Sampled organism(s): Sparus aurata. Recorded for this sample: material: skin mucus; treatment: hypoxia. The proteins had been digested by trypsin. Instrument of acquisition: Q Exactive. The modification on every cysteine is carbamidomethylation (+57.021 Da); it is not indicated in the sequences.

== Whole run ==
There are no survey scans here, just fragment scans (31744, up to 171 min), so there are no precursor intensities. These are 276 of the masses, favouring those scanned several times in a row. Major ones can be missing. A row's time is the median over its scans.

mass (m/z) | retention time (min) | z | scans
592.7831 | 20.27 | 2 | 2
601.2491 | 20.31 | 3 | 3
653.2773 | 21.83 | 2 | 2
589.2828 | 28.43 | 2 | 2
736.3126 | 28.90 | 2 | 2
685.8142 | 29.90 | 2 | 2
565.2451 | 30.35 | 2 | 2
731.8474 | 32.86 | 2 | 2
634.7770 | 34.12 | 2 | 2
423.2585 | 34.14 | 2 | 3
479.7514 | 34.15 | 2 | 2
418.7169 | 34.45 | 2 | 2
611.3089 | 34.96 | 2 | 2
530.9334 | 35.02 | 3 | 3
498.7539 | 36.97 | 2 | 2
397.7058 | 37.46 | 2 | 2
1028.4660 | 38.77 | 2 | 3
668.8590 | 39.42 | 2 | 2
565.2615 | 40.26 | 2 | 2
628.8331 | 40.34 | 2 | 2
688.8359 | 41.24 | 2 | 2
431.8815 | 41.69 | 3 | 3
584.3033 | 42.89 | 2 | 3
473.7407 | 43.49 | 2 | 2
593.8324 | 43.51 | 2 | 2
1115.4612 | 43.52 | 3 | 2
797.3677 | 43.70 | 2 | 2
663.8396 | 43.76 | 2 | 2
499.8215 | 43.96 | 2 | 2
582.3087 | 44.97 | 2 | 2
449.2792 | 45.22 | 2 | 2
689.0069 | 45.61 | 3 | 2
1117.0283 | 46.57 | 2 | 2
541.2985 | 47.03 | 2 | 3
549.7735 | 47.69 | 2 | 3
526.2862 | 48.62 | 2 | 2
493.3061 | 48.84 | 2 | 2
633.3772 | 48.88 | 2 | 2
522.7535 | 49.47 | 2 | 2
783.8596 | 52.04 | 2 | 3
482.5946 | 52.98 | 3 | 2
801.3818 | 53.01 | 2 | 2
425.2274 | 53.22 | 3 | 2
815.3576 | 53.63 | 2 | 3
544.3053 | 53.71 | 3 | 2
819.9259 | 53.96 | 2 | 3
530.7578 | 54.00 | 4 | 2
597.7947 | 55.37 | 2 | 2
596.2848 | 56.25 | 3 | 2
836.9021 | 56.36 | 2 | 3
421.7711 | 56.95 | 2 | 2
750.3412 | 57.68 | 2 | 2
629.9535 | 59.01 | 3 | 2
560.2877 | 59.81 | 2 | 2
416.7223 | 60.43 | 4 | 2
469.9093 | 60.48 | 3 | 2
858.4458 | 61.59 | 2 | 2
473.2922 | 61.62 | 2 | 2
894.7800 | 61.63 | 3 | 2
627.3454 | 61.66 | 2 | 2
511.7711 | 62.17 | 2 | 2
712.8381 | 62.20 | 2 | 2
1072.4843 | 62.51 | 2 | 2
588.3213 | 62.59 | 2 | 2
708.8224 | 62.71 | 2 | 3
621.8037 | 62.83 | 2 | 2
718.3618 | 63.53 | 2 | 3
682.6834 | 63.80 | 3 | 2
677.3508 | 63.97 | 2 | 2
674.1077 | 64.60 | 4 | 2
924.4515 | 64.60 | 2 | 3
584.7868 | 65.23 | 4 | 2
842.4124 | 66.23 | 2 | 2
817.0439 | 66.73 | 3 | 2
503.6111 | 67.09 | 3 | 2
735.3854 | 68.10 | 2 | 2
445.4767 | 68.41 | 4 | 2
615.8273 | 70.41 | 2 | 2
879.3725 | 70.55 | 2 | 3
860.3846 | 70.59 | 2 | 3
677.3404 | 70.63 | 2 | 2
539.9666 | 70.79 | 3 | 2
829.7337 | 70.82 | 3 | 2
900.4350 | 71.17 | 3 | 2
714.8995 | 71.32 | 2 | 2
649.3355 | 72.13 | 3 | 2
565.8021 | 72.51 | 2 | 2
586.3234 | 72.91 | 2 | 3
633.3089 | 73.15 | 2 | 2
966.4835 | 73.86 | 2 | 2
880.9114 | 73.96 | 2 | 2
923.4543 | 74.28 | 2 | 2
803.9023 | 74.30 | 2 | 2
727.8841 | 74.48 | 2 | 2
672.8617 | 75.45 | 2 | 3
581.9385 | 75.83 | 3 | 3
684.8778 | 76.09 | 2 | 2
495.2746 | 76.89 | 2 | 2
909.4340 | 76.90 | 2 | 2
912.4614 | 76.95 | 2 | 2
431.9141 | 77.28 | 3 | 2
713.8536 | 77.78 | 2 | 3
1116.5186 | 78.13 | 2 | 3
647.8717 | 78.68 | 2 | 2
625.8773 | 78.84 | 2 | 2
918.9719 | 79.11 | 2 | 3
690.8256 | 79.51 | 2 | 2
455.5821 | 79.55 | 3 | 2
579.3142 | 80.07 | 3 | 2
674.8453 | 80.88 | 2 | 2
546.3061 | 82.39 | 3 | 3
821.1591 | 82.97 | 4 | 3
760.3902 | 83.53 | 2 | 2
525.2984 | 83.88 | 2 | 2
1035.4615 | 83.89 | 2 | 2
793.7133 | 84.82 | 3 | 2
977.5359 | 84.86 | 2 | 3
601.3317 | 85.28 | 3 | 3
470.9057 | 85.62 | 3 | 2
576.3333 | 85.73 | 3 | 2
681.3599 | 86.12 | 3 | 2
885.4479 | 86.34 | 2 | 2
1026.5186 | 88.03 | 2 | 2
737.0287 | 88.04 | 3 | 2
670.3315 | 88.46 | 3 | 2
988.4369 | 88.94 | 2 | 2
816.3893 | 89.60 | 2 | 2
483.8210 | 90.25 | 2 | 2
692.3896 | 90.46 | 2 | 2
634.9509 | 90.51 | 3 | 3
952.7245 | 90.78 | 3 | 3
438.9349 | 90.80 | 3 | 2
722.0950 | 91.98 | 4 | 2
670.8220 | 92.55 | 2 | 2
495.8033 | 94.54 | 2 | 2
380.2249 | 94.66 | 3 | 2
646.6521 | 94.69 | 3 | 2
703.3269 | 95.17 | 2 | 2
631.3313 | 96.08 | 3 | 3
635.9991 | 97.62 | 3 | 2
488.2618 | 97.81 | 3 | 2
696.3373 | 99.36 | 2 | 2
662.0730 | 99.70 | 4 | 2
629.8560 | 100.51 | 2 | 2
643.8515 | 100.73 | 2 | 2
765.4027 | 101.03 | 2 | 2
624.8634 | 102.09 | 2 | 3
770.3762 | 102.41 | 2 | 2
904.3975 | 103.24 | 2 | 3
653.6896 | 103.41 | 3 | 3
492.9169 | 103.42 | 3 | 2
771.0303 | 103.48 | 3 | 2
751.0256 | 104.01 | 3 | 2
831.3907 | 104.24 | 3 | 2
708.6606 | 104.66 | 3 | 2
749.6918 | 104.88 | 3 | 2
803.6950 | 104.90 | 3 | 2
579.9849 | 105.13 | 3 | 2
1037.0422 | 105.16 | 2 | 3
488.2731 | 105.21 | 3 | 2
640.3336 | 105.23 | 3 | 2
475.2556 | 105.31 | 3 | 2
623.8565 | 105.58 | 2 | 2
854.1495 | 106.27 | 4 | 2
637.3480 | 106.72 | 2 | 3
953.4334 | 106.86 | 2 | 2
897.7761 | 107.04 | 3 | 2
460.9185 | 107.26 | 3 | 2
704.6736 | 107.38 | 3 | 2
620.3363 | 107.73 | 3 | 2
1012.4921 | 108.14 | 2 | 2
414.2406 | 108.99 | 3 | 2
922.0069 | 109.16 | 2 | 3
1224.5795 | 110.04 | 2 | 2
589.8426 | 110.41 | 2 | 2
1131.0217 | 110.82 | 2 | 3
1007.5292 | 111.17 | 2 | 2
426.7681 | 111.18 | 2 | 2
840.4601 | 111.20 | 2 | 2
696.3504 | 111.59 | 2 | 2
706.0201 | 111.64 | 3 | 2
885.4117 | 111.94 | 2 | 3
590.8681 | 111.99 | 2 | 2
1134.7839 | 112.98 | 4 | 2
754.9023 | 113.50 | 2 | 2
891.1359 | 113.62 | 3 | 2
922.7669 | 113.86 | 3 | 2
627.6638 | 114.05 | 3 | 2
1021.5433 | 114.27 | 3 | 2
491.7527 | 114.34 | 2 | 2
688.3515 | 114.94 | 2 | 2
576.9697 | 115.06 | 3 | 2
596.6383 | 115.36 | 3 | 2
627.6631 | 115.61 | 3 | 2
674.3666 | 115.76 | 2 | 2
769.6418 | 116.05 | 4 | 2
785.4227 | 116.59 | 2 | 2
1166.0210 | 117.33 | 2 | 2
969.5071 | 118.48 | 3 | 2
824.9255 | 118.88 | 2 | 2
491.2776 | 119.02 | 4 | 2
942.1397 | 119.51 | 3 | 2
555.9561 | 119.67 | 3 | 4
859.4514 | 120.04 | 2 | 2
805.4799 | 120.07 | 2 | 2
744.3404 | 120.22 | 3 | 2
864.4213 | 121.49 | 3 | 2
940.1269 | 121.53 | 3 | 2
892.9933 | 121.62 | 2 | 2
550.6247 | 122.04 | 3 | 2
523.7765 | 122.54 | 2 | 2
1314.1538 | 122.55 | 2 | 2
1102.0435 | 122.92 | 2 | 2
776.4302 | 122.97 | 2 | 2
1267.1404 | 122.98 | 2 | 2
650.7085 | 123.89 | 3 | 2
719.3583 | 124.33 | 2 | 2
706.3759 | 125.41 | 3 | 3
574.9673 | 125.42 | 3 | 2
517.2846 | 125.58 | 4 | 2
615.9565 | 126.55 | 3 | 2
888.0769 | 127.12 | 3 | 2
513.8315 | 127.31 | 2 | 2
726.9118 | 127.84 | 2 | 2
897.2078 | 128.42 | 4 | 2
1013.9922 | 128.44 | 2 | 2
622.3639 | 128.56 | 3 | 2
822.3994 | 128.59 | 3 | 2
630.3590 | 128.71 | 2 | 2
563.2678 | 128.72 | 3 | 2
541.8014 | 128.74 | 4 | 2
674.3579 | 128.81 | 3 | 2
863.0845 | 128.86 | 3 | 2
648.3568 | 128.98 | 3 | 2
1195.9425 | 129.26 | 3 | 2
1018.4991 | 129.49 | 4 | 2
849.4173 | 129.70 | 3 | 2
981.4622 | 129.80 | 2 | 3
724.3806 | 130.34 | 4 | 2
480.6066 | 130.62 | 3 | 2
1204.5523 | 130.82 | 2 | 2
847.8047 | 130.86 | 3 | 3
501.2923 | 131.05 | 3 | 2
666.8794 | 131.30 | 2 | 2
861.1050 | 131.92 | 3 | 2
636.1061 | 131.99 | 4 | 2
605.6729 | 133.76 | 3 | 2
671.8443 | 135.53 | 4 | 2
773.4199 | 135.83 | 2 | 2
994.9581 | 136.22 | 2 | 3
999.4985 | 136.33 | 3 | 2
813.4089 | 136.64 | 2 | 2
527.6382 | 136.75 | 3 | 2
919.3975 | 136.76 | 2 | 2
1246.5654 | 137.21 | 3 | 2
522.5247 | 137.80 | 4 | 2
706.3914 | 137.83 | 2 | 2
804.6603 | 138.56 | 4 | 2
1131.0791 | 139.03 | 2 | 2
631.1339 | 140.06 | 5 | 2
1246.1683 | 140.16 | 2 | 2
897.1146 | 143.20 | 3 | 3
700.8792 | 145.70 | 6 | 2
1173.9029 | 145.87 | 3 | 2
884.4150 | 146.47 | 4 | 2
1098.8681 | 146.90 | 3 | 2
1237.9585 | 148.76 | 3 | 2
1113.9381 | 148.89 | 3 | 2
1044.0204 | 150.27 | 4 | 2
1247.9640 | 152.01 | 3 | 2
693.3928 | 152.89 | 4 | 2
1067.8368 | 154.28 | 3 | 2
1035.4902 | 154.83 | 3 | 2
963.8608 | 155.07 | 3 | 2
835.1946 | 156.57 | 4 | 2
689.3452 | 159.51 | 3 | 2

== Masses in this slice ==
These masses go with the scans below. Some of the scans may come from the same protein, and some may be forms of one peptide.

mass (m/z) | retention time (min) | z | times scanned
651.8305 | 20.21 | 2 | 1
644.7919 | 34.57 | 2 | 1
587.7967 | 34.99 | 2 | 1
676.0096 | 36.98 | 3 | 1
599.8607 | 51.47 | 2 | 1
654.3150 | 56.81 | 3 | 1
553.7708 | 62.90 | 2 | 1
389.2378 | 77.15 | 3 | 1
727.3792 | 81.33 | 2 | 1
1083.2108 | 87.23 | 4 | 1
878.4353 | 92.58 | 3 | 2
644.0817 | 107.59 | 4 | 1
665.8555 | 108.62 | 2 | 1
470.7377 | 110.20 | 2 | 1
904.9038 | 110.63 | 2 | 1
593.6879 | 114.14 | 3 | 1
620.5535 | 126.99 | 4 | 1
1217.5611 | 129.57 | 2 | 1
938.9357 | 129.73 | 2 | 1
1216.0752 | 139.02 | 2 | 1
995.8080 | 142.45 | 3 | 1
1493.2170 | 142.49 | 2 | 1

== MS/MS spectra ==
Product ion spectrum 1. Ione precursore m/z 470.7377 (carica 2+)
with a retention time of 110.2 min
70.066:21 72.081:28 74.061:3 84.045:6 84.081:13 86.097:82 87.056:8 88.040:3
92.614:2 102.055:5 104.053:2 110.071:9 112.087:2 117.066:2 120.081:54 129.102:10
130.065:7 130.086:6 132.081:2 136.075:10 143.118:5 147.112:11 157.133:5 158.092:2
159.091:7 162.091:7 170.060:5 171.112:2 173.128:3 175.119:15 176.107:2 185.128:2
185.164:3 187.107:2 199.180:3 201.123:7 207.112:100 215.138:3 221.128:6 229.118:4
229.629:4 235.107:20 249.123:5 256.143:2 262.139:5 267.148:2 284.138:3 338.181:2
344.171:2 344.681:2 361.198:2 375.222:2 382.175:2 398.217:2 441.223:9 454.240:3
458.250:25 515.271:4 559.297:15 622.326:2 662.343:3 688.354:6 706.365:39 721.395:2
Proposed sequence: SFFTPWR
How sure: 99%
Protein: Eosinophil peroxidase-like (LOC115581872, A0A671V1D3)
Fragment ions:
- Imm-P, 70.066
- Imm-T, 74.061
- Imm-R-NH3, 112.087
- Imm-F, 120.081
- y1-NH3, 158.092
- Imm-W, 159.091
- y1, 175.119
- a2, 207.112
- int FT-CO, 221.128
- b2, 235.107
- int FT, 249.123
- int PW-CO, 256.143
- int PW, 284.138
- y2-NH3, 344.171
- y5-H2O^2+, 344.681
- y2, 361.198
- b3, 382.175
- y3-NH3, 441.223
- y3, 458.250
- y4, 559.297
- y5-H2O, 688.354
- y5, 706.365

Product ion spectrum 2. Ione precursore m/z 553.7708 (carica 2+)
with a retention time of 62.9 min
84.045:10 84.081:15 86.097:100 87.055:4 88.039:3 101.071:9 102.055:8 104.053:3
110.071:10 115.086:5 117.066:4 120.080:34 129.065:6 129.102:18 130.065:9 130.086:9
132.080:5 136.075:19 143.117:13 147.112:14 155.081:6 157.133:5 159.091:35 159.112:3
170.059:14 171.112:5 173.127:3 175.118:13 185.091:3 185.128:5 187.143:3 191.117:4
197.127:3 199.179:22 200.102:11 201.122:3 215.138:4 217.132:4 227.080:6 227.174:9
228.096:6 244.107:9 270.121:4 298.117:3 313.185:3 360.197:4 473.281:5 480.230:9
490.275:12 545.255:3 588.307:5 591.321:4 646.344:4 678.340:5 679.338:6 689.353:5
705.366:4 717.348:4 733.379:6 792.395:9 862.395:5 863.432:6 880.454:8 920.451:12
Proposed sequence: WGASNTPFAR
How sure: 99%
Protein: a variant or close relative of Eosinophil peroxidase-like (LOC115581872, A0A671V1D3)
Fragment ions:
- Imm-N, 87.055
- Imm-F, 120.080
- Imm-W, 159.091
- y1, 175.118
- b2, 244.107
- y4, 490.275
- precursor-NH3^2+, 545.255
- y5, 591.321
- y6, 705.366
- y7, 792.395
- y8, 863.432
- y9, 920.451

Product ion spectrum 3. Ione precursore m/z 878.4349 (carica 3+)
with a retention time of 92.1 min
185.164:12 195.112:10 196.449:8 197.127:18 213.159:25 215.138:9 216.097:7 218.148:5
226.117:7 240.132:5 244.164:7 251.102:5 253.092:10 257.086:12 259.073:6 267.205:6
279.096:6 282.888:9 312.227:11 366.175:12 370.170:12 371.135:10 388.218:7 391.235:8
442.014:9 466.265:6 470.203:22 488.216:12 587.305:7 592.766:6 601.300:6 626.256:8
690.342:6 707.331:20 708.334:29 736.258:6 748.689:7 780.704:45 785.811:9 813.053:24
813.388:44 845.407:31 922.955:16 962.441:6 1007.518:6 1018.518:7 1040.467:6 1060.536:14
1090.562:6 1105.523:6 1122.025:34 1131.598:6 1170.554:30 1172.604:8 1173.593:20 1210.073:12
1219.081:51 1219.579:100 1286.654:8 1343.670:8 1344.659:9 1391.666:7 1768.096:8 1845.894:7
Proposed sequence: VPPPPGEDIRESWQNEEVSVSGPK
How sure: 90%
Protein: Splicing factor 3b, subunit 2 (SF3B2, A0A671VAC5)
Fragment ions:
- b2, 197.127
- y2, 244.164
- y4, 388.218
- b4, 391.235
- y21^3+, 780.704
- y22^3+, 813.053
- y22^3+ 13C, 813.388
- y23^3+, 845.407
- y16^2+, 922.955
- y20^2+, 1122.025
- y21^2+, 1170.554
- y22-H2O^2+, 1210.073
- y22^2+, 1219.081
- y22^2+ 13C, 1219.579

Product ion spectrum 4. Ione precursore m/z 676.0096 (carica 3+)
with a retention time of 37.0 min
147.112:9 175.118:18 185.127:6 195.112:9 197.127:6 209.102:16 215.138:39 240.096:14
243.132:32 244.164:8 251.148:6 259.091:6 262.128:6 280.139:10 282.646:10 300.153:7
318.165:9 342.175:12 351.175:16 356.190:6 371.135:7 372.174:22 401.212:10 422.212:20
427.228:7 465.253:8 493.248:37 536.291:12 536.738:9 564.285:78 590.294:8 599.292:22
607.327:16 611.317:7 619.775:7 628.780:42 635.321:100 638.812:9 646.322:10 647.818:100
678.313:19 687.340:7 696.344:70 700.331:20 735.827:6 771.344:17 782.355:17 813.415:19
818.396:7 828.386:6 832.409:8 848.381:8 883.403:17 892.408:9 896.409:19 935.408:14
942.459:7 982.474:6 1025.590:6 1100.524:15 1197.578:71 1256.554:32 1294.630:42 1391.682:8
Proposed sequence: HAAAAAAAPPPGTELANNPER
How sure: 99%
Protein: PRKC, apoptosis, WT1, regulator (PAWR, A0A671XCL4)
Fragment ions:
- y1, 175.118
- int LA, 185.127
- int PP, 195.112
- b2, 209.102
- b3-H2O, 262.128
- b3, 280.139
- b7^2+, 282.646
- b8^2+, 318.165
- b4, 351.175
- y3, 401.212
- b5, 422.212
- a6, 465.253
- b6, 493.248
- a7, 536.291
- b7, 564.285
- y11^2+, 599.292
- a8, 607.327
- b8, 635.321
- y12-H2O^2+, 638.812
- y12^2+, 647.818
- y13-H2O^2+, 687.340
- y13^2+, 696.344
- y6, 700.331
- y7, 813.415
- y8, 942.459
- y10, 1100.524
- y11, 1197.578
- y12, 1294.630
- y13, 1391.682
Likely interfering peptide: IEEIADVPSHSSDQAASNR (3+), giving b2 243.132, b3 372.174, y6 646.322, y8 848.381, y9 935.408, y12 1256.554

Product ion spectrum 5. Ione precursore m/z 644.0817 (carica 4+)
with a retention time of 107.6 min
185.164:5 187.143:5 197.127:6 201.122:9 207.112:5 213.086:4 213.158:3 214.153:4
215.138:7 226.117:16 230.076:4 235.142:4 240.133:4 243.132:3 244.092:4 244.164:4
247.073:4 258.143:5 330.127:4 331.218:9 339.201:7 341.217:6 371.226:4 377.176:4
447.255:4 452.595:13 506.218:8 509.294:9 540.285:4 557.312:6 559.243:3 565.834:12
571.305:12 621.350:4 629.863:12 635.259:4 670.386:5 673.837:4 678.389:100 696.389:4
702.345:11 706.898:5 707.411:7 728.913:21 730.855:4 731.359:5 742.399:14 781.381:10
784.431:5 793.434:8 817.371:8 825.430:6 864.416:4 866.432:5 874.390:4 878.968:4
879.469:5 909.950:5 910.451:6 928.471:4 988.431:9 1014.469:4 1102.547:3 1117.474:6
Proposed sequence: KIEEAMDGNETPQLFTVLPERR
How sure: 98%
Protein: Splicing factor 3b, subunit 2 (SF3B2, A0A671VAC5)
Fragment ions:
- int VL-CO, 185.164
- int TV, 201.122
- int VL, 213.158
- int IE-CO, 215.138
- int PQ, 226.117
- int IE, 243.132
- int NE, 244.092
- int MD, 247.073
- int EEA, 330.127
- y2, 331.218
- int PQL, 339.201
- b3, 371.226
- y11^3+, 452.595
- y8^2+, 509.294
- y4-NH3, 540.285
- y4, 557.312
- b10^2+, 559.243
- y9^2+, 565.834
- b5, 571.305
- y10-NH3^2+, 621.350
- y10^2+, 629.863
- y11^2+, 678.389
- b6, 702.345
- y12^2+, 728.913
- y13-H2O^2+, 784.431
- y13^2+, 793.434
- b7, 817.371
- b8, 874.390
- y15^2+, 878.968
- y15^2+ 13C, 879.469
- b9, 988.431
- b10, 1117.474

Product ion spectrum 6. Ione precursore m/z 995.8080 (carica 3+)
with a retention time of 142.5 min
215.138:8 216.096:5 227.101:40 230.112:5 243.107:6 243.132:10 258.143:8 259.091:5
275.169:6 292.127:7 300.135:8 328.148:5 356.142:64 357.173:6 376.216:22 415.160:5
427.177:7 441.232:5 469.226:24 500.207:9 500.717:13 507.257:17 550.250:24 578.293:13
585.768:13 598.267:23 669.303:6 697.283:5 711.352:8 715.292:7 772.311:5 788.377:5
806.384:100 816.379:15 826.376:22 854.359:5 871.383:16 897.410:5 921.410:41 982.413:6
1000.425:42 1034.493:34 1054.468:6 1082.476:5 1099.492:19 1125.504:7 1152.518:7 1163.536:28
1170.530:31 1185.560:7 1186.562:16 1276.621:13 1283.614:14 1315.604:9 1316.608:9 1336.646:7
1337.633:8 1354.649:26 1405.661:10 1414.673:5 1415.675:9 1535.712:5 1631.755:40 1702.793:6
Proposed sequence: AGGGQESQGVEVALAPEELELDPMAMTQK
How sure: 99%
Protein: Splicing factor 3b, subunit 2 (SF3B2, A0A671VAC5)
Fragment ions:
- int EL-CO, 215.138
- int SQ, 216.096
- int PE, 227.101
- int TQ, 230.112
- b4, 243.107
- int EL, 243.132
- y2-NH3, 258.143
- int EE, 259.091
- y2, 275.169
- int PMA, 300.135
- int PEE, 356.142
- y3, 376.216
- int DPMA, 415.160
- int APEE, 427.177
- int PEEL, 469.226
- b6, 500.207
- y4, 507.257
- y5, 578.293
- int PEELE, 598.267
- b8-H2O, 697.283
- int PEELEL, 711.352
- b8, 715.292
- b9, 772.311
- y7-H2O, 788.377
- y7, 806.384
- y14^2+, 816.379
- b10-NH3, 854.359
- b10, 871.383
- y8, 921.410
- b11-H2O, 982.413
- b11, 1000.425
- y9, 1034.493
- b12-NH3, 1082.476
- b12, 1099.492
- b13-H2O, 1152.518
- y10, 1163.536
- b13, 1170.530
- y11, 1276.621
- b14, 1283.614
- b15-H2O, 1336.646
- b15-NH3, 1337.633
- b15, 1354.649
- y12, 1405.661
- y14, 1631.755
- y15, 1702.793

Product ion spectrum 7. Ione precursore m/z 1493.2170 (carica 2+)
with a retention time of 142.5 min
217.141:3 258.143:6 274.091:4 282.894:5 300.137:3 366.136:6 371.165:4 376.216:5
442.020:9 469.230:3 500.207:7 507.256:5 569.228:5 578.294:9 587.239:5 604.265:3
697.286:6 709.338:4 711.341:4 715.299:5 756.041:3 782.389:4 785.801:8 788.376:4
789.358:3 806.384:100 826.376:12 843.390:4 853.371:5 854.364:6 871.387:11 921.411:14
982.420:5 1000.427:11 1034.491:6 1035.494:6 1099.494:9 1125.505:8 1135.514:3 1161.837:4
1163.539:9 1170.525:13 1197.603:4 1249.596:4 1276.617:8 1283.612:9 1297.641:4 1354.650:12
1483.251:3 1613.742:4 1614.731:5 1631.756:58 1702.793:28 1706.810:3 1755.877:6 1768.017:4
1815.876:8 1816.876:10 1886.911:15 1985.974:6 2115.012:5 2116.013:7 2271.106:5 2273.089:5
The same neutral mass as scan 6, at another charge and at about the same time. The peaks in common include that scan's y5, y7, y8, y9, y10, y11, y14 and y15.
Proposed sequence: AGGGQESQGVEVALAPEELELDPMAMTQK
How sure: 99%
Protein: Splicing factor 3b, subunit 2 (SF3B2, A0A671VAC5)
Fragment ions:
- y2-NH3, 258.143
- int PMA, 300.137
- b5, 371.165
- y3, 376.216
- int PEEL, 469.230
- b6, 500.207
- y4, 507.256
- b7-H2O, 569.228
- y5, 578.294
- b7, 587.239
- b8-H2O, 697.286
- y6, 709.338
- b8, 715.299
- y7-H2O, 788.376
- y7-NH3, 789.358
- y7, 806.384
- y15-NH3^2+, 843.390
- b10-H2O, 853.371
- b10-NH3, 854.364
- b10, 871.387
- y8, 921.411
- b11-H2O, 982.420
- b11, 1000.427
- y9, 1034.491
- y9 13C, 1035.494
- b12, 1099.494
- y10, 1163.539
- b13, 1170.525
- y11, 1276.617
- b14, 1283.612
- b15, 1354.650
- y14-H2O, 1613.742
- y14-NH3, 1614.731
- y14, 1631.756
- y15, 1702.793
- y16, 1815.876
- y16 13C, 1816.876
- y17, 1886.911
- y18, 1985.974
- y19, 2115.012
- y19 13C, 2116.013
- y21, 2271.106

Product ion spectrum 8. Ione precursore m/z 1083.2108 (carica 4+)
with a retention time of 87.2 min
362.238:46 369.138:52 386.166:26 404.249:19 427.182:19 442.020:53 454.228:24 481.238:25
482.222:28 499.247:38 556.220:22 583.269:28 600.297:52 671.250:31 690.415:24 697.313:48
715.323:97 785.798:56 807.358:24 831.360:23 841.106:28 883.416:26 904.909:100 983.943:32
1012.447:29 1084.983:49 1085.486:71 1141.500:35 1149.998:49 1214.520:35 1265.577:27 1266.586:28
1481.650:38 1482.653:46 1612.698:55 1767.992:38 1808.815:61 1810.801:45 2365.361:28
Proposed sequence: QEQLTDPAEEEDEEEGAEMNSSAPVMSETEDDDSQISKK as its M+2 isotope
How sure: 90%
Protein: Splicing factor 3b, subunit 2 (SF3B2, A0A671VAC5)
Fragment ions:
- y3, 362.238
- b3-NH3, 369.138
- b3, 386.166
- int PAEE, 427.182
- b4-H2O, 481.238
- b4-NH3, 482.222
- b4, 499.247
- int PAEEE, 556.220
- b5-NH3, 583.269
- b5, 600.297
- int PAEEED, 671.250
- y6, 690.415
- b6-H2O, 697.313
- b6, 715.323
- b8, 883.416
- y16^2+, 904.909
- y18^2+, 983.943
- b9, 1012.447
- b10, 1141.500
- y21^2+, 1149.998
- y22^2+, 1214.520
- y11, 1265.577
- y11 13C, 1266.586
- y13, 1481.650
- y13 13C, 1482.653
- y14, 1612.698
- y16, 1808.815

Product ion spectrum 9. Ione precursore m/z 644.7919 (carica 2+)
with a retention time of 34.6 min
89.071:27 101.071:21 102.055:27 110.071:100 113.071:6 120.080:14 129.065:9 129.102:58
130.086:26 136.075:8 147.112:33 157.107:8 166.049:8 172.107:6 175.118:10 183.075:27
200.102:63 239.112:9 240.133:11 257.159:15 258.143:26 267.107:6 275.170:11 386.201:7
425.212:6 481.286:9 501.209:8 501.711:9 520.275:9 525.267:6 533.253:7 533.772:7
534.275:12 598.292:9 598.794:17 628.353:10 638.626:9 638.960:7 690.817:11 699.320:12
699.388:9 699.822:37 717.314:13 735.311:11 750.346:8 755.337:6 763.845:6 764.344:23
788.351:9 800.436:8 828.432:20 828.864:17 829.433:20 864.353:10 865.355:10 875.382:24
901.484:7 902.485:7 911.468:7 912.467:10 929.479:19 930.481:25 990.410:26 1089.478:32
Proposed sequence: AQVDSAYEYSR
How sure: 99%
Protein: Eosinophil peroxidase-like (LOC115581872, A0A671V1D3)
Fragment ions:
- Imm-Q, 101.071
- Imm-E, 102.055
- Imm-Y, 136.075
- y1-H2O, 157.107
- a2, 172.107
- y1, 175.118
- b2-NH3, 183.075
- b2, 200.102
- y3, 425.212
- y5, 717.314
- y6, 788.351
- y7, 875.382
- y8, 990.410
- y9, 1089.478
Likely interfering peptide: RPLNFAETHESDEEQK (3+), giving y1 147.112, y2 275.170, b4 481.286, y4 533.253, b5 628.353, b6 699.388, y6 735.311, b7 828.432, y7 864.353, b8 929.479

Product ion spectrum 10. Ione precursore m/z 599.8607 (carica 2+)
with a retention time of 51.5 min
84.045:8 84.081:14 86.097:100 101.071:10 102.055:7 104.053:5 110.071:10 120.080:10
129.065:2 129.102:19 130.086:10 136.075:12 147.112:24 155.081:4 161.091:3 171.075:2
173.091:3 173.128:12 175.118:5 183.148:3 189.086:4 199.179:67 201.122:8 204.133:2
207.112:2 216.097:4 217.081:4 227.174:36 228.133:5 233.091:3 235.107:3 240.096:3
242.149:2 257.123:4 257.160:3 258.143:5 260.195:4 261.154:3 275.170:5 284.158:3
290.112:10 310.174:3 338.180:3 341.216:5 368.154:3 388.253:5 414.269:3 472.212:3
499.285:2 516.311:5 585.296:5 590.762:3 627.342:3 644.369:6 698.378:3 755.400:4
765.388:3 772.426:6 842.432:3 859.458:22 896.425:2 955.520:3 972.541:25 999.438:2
Proposed sequence: LILSQQQLQK
How sure: 99%
Protein: Dynactin subunit 1 (DCTN1, A0A671VPS1)
Fragment ions:
- Imm-Q-NH3, 84.045
- Imm-K-NH3, 84.081
- Imm-L/I, 86.097
- Imm-Q, 101.071
- y1-H2O, 129.102
- y1-NH3, 130.086
- y1, 147.112
- int LS-CO, 173.128
- a2, 199.179
- int LS, 201.122
- int SQ, 216.097
- b2, 227.174
- int QL, 242.149
- int QQ, 257.123
- y2-H2O, 257.160
- y2-NH3, 258.143
- y2, 275.170
- y3, 388.253
- int SQQQ, 472.212
- y4-NH3, 499.285
- y4, 516.311
- y5-NH3, 627.342
- y5, 644.369
- y6-NH3, 755.400
- y6, 772.426
- y7-NH3, 842.432
- y7, 859.458
- y8-NH3, 955.520
- y8, 972.541

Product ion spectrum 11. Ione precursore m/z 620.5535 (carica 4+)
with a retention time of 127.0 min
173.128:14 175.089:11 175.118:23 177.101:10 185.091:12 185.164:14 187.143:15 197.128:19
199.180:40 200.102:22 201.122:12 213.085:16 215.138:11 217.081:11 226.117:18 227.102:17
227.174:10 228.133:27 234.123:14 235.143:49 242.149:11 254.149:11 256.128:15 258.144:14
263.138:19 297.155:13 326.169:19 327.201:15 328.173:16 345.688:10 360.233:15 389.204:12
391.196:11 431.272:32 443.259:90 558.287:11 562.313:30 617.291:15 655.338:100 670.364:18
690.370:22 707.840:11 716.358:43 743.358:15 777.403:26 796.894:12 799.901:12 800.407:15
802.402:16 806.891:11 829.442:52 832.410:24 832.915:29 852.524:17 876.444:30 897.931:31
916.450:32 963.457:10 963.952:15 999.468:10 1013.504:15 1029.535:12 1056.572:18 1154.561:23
Proposed sequence: TGPVGAAMMASTHIYDVSGAMAGRK
How sure: 90%
Protein: Splicing factor 3b, subunit 2 (SF3B2, A0A671VAC5)
Fragment ions:
- int GAA, 200.102
- a3, 228.133
- int GPV, 254.149
- b3, 256.128
- y7^2+, 345.688
- y3, 360.233
- y8^2+, 389.204
- y4, 431.272
- y5, 562.313
- y7, 690.370
- y8, 777.403
- y15^2+, 796.894
- y16^2+, 832.410
- y16^2+ 13C, 832.915
- y17^2+, 897.931
- y18^2+, 963.457
- y18^2+ 13C, 963.952
- y11, 1154.561
Likely interfering peptide: DKFPEVIINFPDPAQK (3+), giving b3 391.196, y4 443.259, y5 558.287, b5 617.291, y6 655.338, b6 716.358, y7 802.402, b7 829.442, y8 916.450, y9 1029.535, b9 1056.572

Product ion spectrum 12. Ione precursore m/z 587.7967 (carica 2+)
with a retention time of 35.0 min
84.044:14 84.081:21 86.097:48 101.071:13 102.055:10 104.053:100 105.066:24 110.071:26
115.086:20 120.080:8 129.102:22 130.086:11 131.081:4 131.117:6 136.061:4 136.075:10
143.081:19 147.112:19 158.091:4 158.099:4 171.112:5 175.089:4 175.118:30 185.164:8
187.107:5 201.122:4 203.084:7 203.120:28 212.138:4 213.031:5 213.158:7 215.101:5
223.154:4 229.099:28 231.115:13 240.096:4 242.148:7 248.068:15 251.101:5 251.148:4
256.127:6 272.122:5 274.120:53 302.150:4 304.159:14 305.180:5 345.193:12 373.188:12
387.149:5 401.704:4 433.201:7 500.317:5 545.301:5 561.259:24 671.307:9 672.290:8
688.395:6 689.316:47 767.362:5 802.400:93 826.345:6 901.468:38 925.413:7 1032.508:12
Proposed sequence: AAMVLQQEER
How sure: 99%
Protein: Splicing factor 3b, subunit 2 (SF3B2, A0A671VAC5)
Fragment ions:
- Imm-E-H2O, 84.044
- Imm-L/I, 86.097
- Imm-Q, 101.071
- Imm-E, 102.055
- Imm-M, 104.053
- a2, 115.086
- b2, 143.081
- y1-NH3, 158.091
- int AM-CO, 175.089
- y1, 175.118
- int VL-CO, 185.164
- int AM, 203.084
- int MV-CO, 203.120
- int VL, 213.158
- int MV, 231.115
- int LQ, 242.148
- b3, 274.120
- int AMV, 302.150
- y2, 304.159
- a4, 345.193
- b4, 373.188
- int QEE, 387.149
- y6^2+, 401.704
- y3, 433.201
- y4, 561.259
- y5-H2O, 671.307
- y5-NH3, 672.290
- y5, 689.316
- y6, 802.400
- y7, 901.468
- y8, 1032.508

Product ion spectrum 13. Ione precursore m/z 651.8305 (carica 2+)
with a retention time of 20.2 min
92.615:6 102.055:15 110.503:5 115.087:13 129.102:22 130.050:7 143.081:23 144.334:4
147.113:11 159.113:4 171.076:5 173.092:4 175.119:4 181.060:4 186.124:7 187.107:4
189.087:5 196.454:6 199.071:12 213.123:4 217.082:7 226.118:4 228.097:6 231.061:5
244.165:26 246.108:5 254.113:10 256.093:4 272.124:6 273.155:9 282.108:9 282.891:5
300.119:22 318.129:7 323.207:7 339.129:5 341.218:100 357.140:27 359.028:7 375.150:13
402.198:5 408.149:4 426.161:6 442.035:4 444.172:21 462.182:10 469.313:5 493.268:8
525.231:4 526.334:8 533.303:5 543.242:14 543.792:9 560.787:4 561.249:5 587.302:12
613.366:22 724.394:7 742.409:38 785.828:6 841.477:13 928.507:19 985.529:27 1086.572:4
Proposed sequence: [+42.0106]-SSTGSVESGKPPK
How sure: 99%
Protein: Dynactin subunit 1 (DCTN1, A0A671VPS1)
Fragment ions:
- a1, 102.055
- y1-H2O, 129.102
- b1, 130.050
- y1, 147.113
- int SV-CO, 159.113
- int GK, 186.124
- int SV, 187.107
- a2, 189.087
- b2-H2O, 199.071
- b2, 217.082
- int STG-H2O, 228.097
- y2, 244.165
- int STG, 246.108
- int SGK, 273.155
- b3-H2O, 300.119
- b3, 318.129
- y3-H2O, 323.207
- y3, 341.218
- b4-H2O, 357.140
- b4, 375.150
- int ESGK, 402.198
- b5-H2O, 444.172
- b5, 462.182
- y4, 469.313
- y10^2+, 493.268
- y5, 526.334
- b6-H2O, 543.242
- y11^2+, 543.792
- b6, 561.249
- y12^2+, 587.302
- y6, 613.366
- y7-H2O, 724.394
- y7, 742.409
- y8, 841.477
- y9, 928.507
- y10, 985.529
- y11, 1086.572

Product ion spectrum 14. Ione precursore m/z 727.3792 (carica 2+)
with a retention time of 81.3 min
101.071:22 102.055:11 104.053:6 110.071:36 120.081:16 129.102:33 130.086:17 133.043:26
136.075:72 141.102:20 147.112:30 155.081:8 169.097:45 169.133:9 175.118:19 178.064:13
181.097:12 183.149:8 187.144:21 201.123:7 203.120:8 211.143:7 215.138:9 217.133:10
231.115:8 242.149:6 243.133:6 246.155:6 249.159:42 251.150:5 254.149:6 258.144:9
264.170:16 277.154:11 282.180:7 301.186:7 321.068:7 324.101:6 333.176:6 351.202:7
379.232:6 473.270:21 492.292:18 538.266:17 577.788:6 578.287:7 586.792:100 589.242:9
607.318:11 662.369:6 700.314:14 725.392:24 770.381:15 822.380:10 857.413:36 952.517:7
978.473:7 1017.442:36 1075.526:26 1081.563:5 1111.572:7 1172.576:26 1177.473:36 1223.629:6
Proposed sequence: APLPPGVSMMPTQK
How sure: 99%
Protein: Splicing factor 3b, subunit 2 (SF3B2, A0A671VAC5)
Fragment ions:
- Imm-Q, 101.071
- Imm-M, 104.053
- y1-H2O, 129.102
- y1-NH3, 130.086
- a2, 141.102
- y1, 147.112
- b2, 169.097
- int PGV, 254.149
- y2-NH3, 258.144
- b3-H2O, 264.170
- b3, 282.180
- int PPGV, 351.202
- b4, 379.232
- y4, 473.270
- y10^2+, 538.266
- y11-H2O^2+, 577.788
- y11-H2O^2+ 13C, 578.287
- y11^2+, 586.792
- y7, 822.380
- y9, 978.473
- y10, 1075.526
- y11, 1172.576

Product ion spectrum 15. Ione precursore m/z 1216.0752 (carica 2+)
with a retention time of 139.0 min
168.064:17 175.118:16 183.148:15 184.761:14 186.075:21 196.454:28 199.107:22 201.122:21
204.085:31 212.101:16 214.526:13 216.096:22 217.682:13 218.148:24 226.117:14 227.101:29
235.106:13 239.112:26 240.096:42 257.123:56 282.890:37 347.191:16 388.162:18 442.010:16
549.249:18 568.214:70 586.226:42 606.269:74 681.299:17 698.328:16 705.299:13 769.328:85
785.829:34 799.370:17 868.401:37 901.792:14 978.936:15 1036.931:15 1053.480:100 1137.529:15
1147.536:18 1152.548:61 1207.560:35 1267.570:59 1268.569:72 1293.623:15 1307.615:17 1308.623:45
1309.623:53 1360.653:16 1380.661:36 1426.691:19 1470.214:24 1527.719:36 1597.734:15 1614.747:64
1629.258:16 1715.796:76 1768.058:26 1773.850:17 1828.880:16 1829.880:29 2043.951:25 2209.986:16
Proposed sequence: QQMNTLTSFIDVGQVYGSDEAK
How sure: 99%
Protein: Eosinophil peroxidase-like (LOC115581872, A0A671V1D3)
Fragment ions:
- y2-NH3, 201.122
- int NT, 216.096
- y2, 218.148
- int SF, 235.106
- b2-H2O, 239.112
- b2-NH3, 240.096
- b2, 257.123
- y3, 347.191
- b3, 388.162
- y5, 549.249
- b5-NH3, 586.226
- y6, 606.269
- b6-H2O, 698.328
- y7, 769.328
- b7-H2O, 799.370
- y8, 868.401
- y10, 1053.480
- b10-NH3, 1147.536
- y11, 1152.548
- precursor-NH3^2+, 1207.560
- y12, 1267.570
- y12 13C, 1268.569
- b12-H2O, 1360.653
- y13, 1380.661
- y14, 1527.719
- y15-NH3, 1597.734
- y15, 1614.747
- y16, 1715.796
- y17, 1828.880
- y17 13C, 1829.880
- y19, 2043.951

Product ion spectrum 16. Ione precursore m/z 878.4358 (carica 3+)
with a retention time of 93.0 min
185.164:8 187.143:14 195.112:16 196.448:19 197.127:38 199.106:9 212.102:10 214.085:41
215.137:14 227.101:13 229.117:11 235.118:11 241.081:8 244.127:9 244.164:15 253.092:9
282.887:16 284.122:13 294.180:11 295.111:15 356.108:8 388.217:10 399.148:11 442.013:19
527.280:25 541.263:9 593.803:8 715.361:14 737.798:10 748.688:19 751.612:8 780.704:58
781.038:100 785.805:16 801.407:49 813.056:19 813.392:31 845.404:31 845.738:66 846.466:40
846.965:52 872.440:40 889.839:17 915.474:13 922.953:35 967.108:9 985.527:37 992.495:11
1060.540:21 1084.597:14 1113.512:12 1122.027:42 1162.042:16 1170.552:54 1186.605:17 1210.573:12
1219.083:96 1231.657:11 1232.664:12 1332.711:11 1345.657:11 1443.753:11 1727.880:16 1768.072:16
Same precursor as scan 3. Recurring here: that scan's y4, y16^2+, y20^2+, y21^2+, y21^3+, y22^2+, y22^3+ and y23^3+.
Proposed sequence: VPPPPGEDIRESWQNEEVSVSGPK
How sure: 90%
Protein: Splicing factor 3b, subunit 2 (SF3B2, A0A671VAC5)
Fragment ions:
- b2, 197.127
- int VSG, 244.127
- y2, 244.164
- int PGE, 284.122
- b3, 294.180
- y4, 388.217
- int PGED, 399.148
- y21^3+, 780.704
- y21^3+ 13C, 781.038
- y22^3+, 813.056
- y22^3+ 13C, 813.392
- y23^3+, 845.404
- y23^3+ 13C, 845.738
- y16^2+, 922.953
- y20-NH3^2+, 1113.512
- y20^2+, 1122.027
- y21-NH3^2+, 1162.042
- y21^2+, 1170.552
- y22-NH3^2+, 1210.573
- y22^2+, 1219.083

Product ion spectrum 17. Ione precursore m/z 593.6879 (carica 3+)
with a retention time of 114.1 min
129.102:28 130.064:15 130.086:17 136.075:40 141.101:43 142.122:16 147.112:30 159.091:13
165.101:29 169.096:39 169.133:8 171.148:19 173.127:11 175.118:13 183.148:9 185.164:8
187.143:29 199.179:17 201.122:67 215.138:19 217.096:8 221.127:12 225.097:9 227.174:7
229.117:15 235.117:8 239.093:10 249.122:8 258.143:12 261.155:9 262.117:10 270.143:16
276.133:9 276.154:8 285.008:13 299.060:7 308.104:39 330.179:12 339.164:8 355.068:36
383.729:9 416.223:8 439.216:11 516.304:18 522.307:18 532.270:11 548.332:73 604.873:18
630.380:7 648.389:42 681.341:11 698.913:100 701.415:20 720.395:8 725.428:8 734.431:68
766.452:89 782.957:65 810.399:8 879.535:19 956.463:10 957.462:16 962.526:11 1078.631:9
Proposed sequence: LTPATSLPSLLLRPSGR
How sure: 99%
Protein: Dynactin subunit 1 (DCTN1, A0A671VPS1)
Fragment ions:
- y1, 175.118
- a2, 187.143
- b2, 215.138
- int TPA, 270.143
- y4, 416.223
- y15^3+, 522.307
- y10^2+, 548.332
- y11^2+, 604.873
- y12^2+, 648.389
- y13^2+, 698.913
- y14-H2O^2+, 725.428
- y14^2+, 734.431
- y15^2+, 782.957
- y10-NH3, 1078.631

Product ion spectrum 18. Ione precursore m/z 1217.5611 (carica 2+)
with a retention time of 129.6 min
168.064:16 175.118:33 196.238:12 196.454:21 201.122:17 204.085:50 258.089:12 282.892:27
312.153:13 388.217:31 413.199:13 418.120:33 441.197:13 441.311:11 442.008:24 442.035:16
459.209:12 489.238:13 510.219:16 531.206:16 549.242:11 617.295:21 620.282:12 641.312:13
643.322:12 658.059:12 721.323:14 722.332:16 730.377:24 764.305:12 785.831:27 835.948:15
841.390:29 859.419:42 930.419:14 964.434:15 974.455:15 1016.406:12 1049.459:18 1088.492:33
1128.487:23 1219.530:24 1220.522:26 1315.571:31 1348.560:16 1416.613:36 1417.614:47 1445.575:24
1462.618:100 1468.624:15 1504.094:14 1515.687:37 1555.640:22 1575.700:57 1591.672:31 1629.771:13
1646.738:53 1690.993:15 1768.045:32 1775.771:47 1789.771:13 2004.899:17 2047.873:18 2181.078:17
Proposed sequence: ETVTDLEAINEMNDELQENAR
How sure: 99%
Protein: Dynactin subunit 1 (DCTN1, A0A671VPS1)
Fragment ions:
- y1, 175.118
- b3-H2O, 312.153
- b4-H2O, 413.199
- int TDLE, 459.209
- y4, 489.238
- y5, 617.295
- b6-H2O, 641.312
- y6, 730.377
- b8-H2O, 841.390
- y7, 859.419
- y8, 974.455
- y9, 1088.492
- y10, 1219.530
- y11, 1348.560
- y12-NH3, 1445.575
- y12, 1462.618
- b14, 1575.700
- y14, 1646.738
- y15, 1775.771
Likely interfering peptide: LVSSPCCIVTSTYGWTANMER (2+), giving y4 549.242, y5 620.282, y6 721.323, y11 1315.571, y12 1416.613, y13 1515.687

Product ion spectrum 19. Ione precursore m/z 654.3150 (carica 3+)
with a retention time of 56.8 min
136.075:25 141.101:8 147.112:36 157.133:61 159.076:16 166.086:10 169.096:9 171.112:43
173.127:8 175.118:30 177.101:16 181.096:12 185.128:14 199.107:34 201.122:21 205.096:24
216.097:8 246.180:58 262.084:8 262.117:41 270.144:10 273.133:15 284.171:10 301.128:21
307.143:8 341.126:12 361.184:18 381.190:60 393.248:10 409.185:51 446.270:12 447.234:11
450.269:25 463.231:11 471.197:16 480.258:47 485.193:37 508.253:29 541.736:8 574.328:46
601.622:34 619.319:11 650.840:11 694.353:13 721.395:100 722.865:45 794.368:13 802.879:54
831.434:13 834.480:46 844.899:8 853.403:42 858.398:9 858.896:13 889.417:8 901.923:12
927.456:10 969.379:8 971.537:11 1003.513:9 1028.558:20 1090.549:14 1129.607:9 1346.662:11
Proposed sequence: SAPTCGSGNTGHIFGAATVR
How sure: 99%
Protein: Eosinophil peroxidase-like (LOC115581872, A0A671V1D3)
Fragment ions:
- b2, 159.076
- y1, 175.118
- int APT, 270.144
- y4, 446.270
- y6, 574.328
- y18^3+, 601.622
- y13^2+, 650.840
- y14^2+, 694.353
- y7, 721.395
- y15^2+, 722.865
- y16-NH3^2+, 794.368
- y16^2+, 802.879
- y8, 834.480
- y17^2+, 853.403
- y18^2+, 901.923
- y9, 971.537
- y10, 1028.558
- y11, 1129.607

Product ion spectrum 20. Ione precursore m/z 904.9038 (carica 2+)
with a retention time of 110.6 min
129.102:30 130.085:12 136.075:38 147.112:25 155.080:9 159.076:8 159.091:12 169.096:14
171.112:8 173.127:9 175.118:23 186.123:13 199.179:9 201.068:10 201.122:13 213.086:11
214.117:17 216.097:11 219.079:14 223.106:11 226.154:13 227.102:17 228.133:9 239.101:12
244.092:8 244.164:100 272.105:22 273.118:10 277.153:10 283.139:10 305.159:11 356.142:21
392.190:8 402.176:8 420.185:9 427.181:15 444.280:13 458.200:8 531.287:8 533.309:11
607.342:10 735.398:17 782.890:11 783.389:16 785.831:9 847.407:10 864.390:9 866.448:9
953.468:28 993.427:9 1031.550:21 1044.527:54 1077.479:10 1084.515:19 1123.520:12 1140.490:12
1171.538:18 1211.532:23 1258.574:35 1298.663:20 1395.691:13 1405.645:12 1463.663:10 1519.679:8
Proposed sequence: MSAGGFSSMSMGAYSIPK
How sure: 99%
Protein: Intermediate filament protein ON3-like (LOC115585627, A0A671YCQ4)
Fragment ions:
- y1-H2O, 129.102
- y1-NH3, 130.085
- Imm-Y, 136.075
- y1, 147.112
- b2-H2O, 201.068
- int SAG, 216.097
- b2, 219.079
- y2-H2O, 226.154
- y2, 244.164
- b3-H2O, 272.105
- int SAGG, 273.118
- y4, 444.280
- y5, 607.342
- y7, 735.398
- y8, 866.448
- y9, 953.468
- y10, 1084.515
- y11, 1171.538
- y12, 1258.574
- y13, 1405.645
- y15, 1519.679

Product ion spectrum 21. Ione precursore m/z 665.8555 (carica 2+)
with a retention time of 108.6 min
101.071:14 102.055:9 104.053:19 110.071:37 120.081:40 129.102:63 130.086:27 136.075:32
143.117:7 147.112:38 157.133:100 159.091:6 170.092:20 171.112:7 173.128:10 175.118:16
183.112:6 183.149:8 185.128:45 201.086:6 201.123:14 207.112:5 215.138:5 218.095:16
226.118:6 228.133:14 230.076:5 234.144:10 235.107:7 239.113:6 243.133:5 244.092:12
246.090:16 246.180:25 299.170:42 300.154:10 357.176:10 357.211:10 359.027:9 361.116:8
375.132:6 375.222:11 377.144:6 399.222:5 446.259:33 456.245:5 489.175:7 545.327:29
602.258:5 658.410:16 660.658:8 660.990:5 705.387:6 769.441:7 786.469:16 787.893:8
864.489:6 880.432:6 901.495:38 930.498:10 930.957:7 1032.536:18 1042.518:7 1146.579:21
Proposed sequence: ALNMDQIVAEVK
How sure: 99%
Protein: Intermediate filament protein ON3-like (LOC115585627, A0A671YCQ4)
Fragment ions:
- Imm-Q, 101.071
- Imm-E, 102.055
- Imm-M, 104.053
- y1-H2O, 129.102
- y1-NH3, 130.086
- int VA-CO, 143.117
- y1, 147.112
- a2, 157.133
- int VA, 171.112
- b2, 185.128
- int AE, 201.086
- int NM-CO, 218.095
- int LN, 228.133
- int DQ, 244.092
- int NM, 246.090
- y2, 246.180
- b3, 299.170
- int VAE, 300.154
- int DQI, 357.176
- y3-H2O, 357.211
- int NMD, 361.116
- int MDQ, 375.132
- y3, 375.222
- int VAEV, 399.222
- y4, 446.259
- int DQIV, 456.245
- int NMDQ, 489.175
- y5, 545.327
- y6, 658.410
- y7-NH3, 769.441
- y7, 786.469
- y8, 901.495
- y9, 1032.536
- y10, 1146.579

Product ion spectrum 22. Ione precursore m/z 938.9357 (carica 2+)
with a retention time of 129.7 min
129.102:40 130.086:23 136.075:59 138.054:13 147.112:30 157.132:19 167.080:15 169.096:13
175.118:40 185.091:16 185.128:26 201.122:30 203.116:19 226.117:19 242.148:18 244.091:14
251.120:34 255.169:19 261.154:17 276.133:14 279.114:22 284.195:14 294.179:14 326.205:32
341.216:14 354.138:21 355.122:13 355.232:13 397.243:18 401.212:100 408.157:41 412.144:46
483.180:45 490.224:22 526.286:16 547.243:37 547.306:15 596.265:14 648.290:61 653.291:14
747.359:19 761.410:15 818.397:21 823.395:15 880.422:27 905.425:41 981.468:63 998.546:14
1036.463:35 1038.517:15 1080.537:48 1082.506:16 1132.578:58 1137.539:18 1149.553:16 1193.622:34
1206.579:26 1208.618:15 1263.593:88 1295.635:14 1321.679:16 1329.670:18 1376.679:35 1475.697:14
Proposed sequence: no peptide assigned

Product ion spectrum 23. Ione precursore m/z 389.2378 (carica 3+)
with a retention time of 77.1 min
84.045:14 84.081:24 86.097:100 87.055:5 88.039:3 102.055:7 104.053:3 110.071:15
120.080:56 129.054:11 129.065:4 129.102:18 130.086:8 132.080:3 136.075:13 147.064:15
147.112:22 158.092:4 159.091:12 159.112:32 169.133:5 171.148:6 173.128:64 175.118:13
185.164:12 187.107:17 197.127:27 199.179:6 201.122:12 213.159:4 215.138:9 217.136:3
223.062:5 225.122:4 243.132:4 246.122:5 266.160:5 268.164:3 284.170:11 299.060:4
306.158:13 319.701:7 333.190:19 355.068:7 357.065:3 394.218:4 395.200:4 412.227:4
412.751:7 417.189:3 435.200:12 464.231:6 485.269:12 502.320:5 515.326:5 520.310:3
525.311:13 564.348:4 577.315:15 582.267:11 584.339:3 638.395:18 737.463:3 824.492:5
Proposed sequence: ELVSVLLQHK
How sure: 99%
Protein: Acyl-CoA-binding domain-containing protein 6 (ACBD6, A0A671YL27)
Fragment ions:
- Imm-E-H2O, 84.045
- Imm-K-NH3, 84.081
- Imm-L/I, 86.097
- a1, 102.055
- Imm-H, 110.071
- y1-H2O, 129.102
- y1-NH3, 130.086
- y1, 147.112
- a2, 215.138
- b2-H2O, 225.122
- b2, 243.132
- y2-H2O, 266.160
- y2, 284.170
- y5^2+, 319.701
- y3-H2O, 394.218
- y3-NH3, 395.200
- y3, 412.227
- y7^2+, 412.751
- y4, 525.311
- y5, 638.395
- y6, 737.463
- y7, 824.492

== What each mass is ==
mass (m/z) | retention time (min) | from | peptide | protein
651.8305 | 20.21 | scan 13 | [+42.0106]-SSTGSVESGKPPK | DCTN1
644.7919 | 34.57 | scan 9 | AQVDSAYEYSR | Eosinophil peroxidase-like (A0A671V1D3)
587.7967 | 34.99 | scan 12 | AAMVLQQEER | SF3B2
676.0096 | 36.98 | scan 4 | HAAAAAAAPPPGTELANNPER | PAWR
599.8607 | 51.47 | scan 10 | LILSQQQLQK | DCTN1
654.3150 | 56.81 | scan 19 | SAPTCGSGNTGHIFGAATVR | Eosinophil peroxidase-like (A0A671V1D3)
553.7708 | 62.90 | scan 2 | WGASNTPFAR | a variant or close relative of Eosinophil peroxidase-like (A0A671V1D3)
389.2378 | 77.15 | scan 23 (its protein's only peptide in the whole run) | ELVSVLLQHK | ACBD6 (rests on one peptide)
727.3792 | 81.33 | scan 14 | APLPPGVSMMPTQK | SF3B2
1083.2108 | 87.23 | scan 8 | QEQLTDPAEEEDEEEGAEMNSSAPVMSETEDDDSQISKK as its M+2 isotope | SF3B2
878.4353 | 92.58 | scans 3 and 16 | VPPPPGEDIRESWQNEEVSVSGPK | SF3B2
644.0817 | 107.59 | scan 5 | KIEEAMDGNETPQLFTVLPERR | SF3B2
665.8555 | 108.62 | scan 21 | ALNMDQIVAEVK | Intermediate filament protein ON3-like (A0A671YCQ4)
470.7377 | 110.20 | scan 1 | SFFTPWR | Eosinophil peroxidase-like (A0A671V1D3)
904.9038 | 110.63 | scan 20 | MSAGGFSSMSMGAYSIPK | Intermediate filament protein ON3-like (A0A671YCQ4)
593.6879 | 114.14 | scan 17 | LTPATSLPSLLLRPSGR | DCTN1
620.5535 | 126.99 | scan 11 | TGPVGAAMMASTHIYDVSGAMAGRK | SF3B2
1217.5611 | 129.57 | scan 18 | ETVTDLEAINEMNDELQENAR | DCTN1
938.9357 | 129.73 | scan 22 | not assigned | -
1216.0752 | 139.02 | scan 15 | QQMNTLTSFIDVGQVYGSDEAK | Eosinophil peroxidase-like (A0A671V1D3)
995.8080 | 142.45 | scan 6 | AGGGQESQGVEVALAPEELELDPMAMTQK | SF3B2
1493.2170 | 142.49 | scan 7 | AGGGQESQGVEVALAPEELELDPMAMTQK | SF3B2

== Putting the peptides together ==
- Scans 1, 2, 9, 15 and 19: 5 peptides of Eosinophil peroxidase-like (LOC115581872, A0A671V1D3) or of its close relatives.
- Scans 3, 5, 6, 7, 8, 11, 12, 14 and 16: 7 peptides of Splicing factor 3b, subunit 2 (SF3B2, A0A671VAC5). These scans cover residues 140-149, 205-218, 221-244, 260-298 and 756-831 of its 883 residues.
- Scans 10, 13, 17 and 18: 4 peptides of Dynactin subunit 1 (DCTN1, A0A671VPS1). These scans cover residues 2-14, 123-139, 448-468 and 1245-1254 of its 1261 residues.
- Scans 20 and 21: 2 peptides of Intermediate filament protein ON3-like (LOC115585627, A0A671YCQ4). These scans cover residues 15-32 and 233-244 of its 424 residues.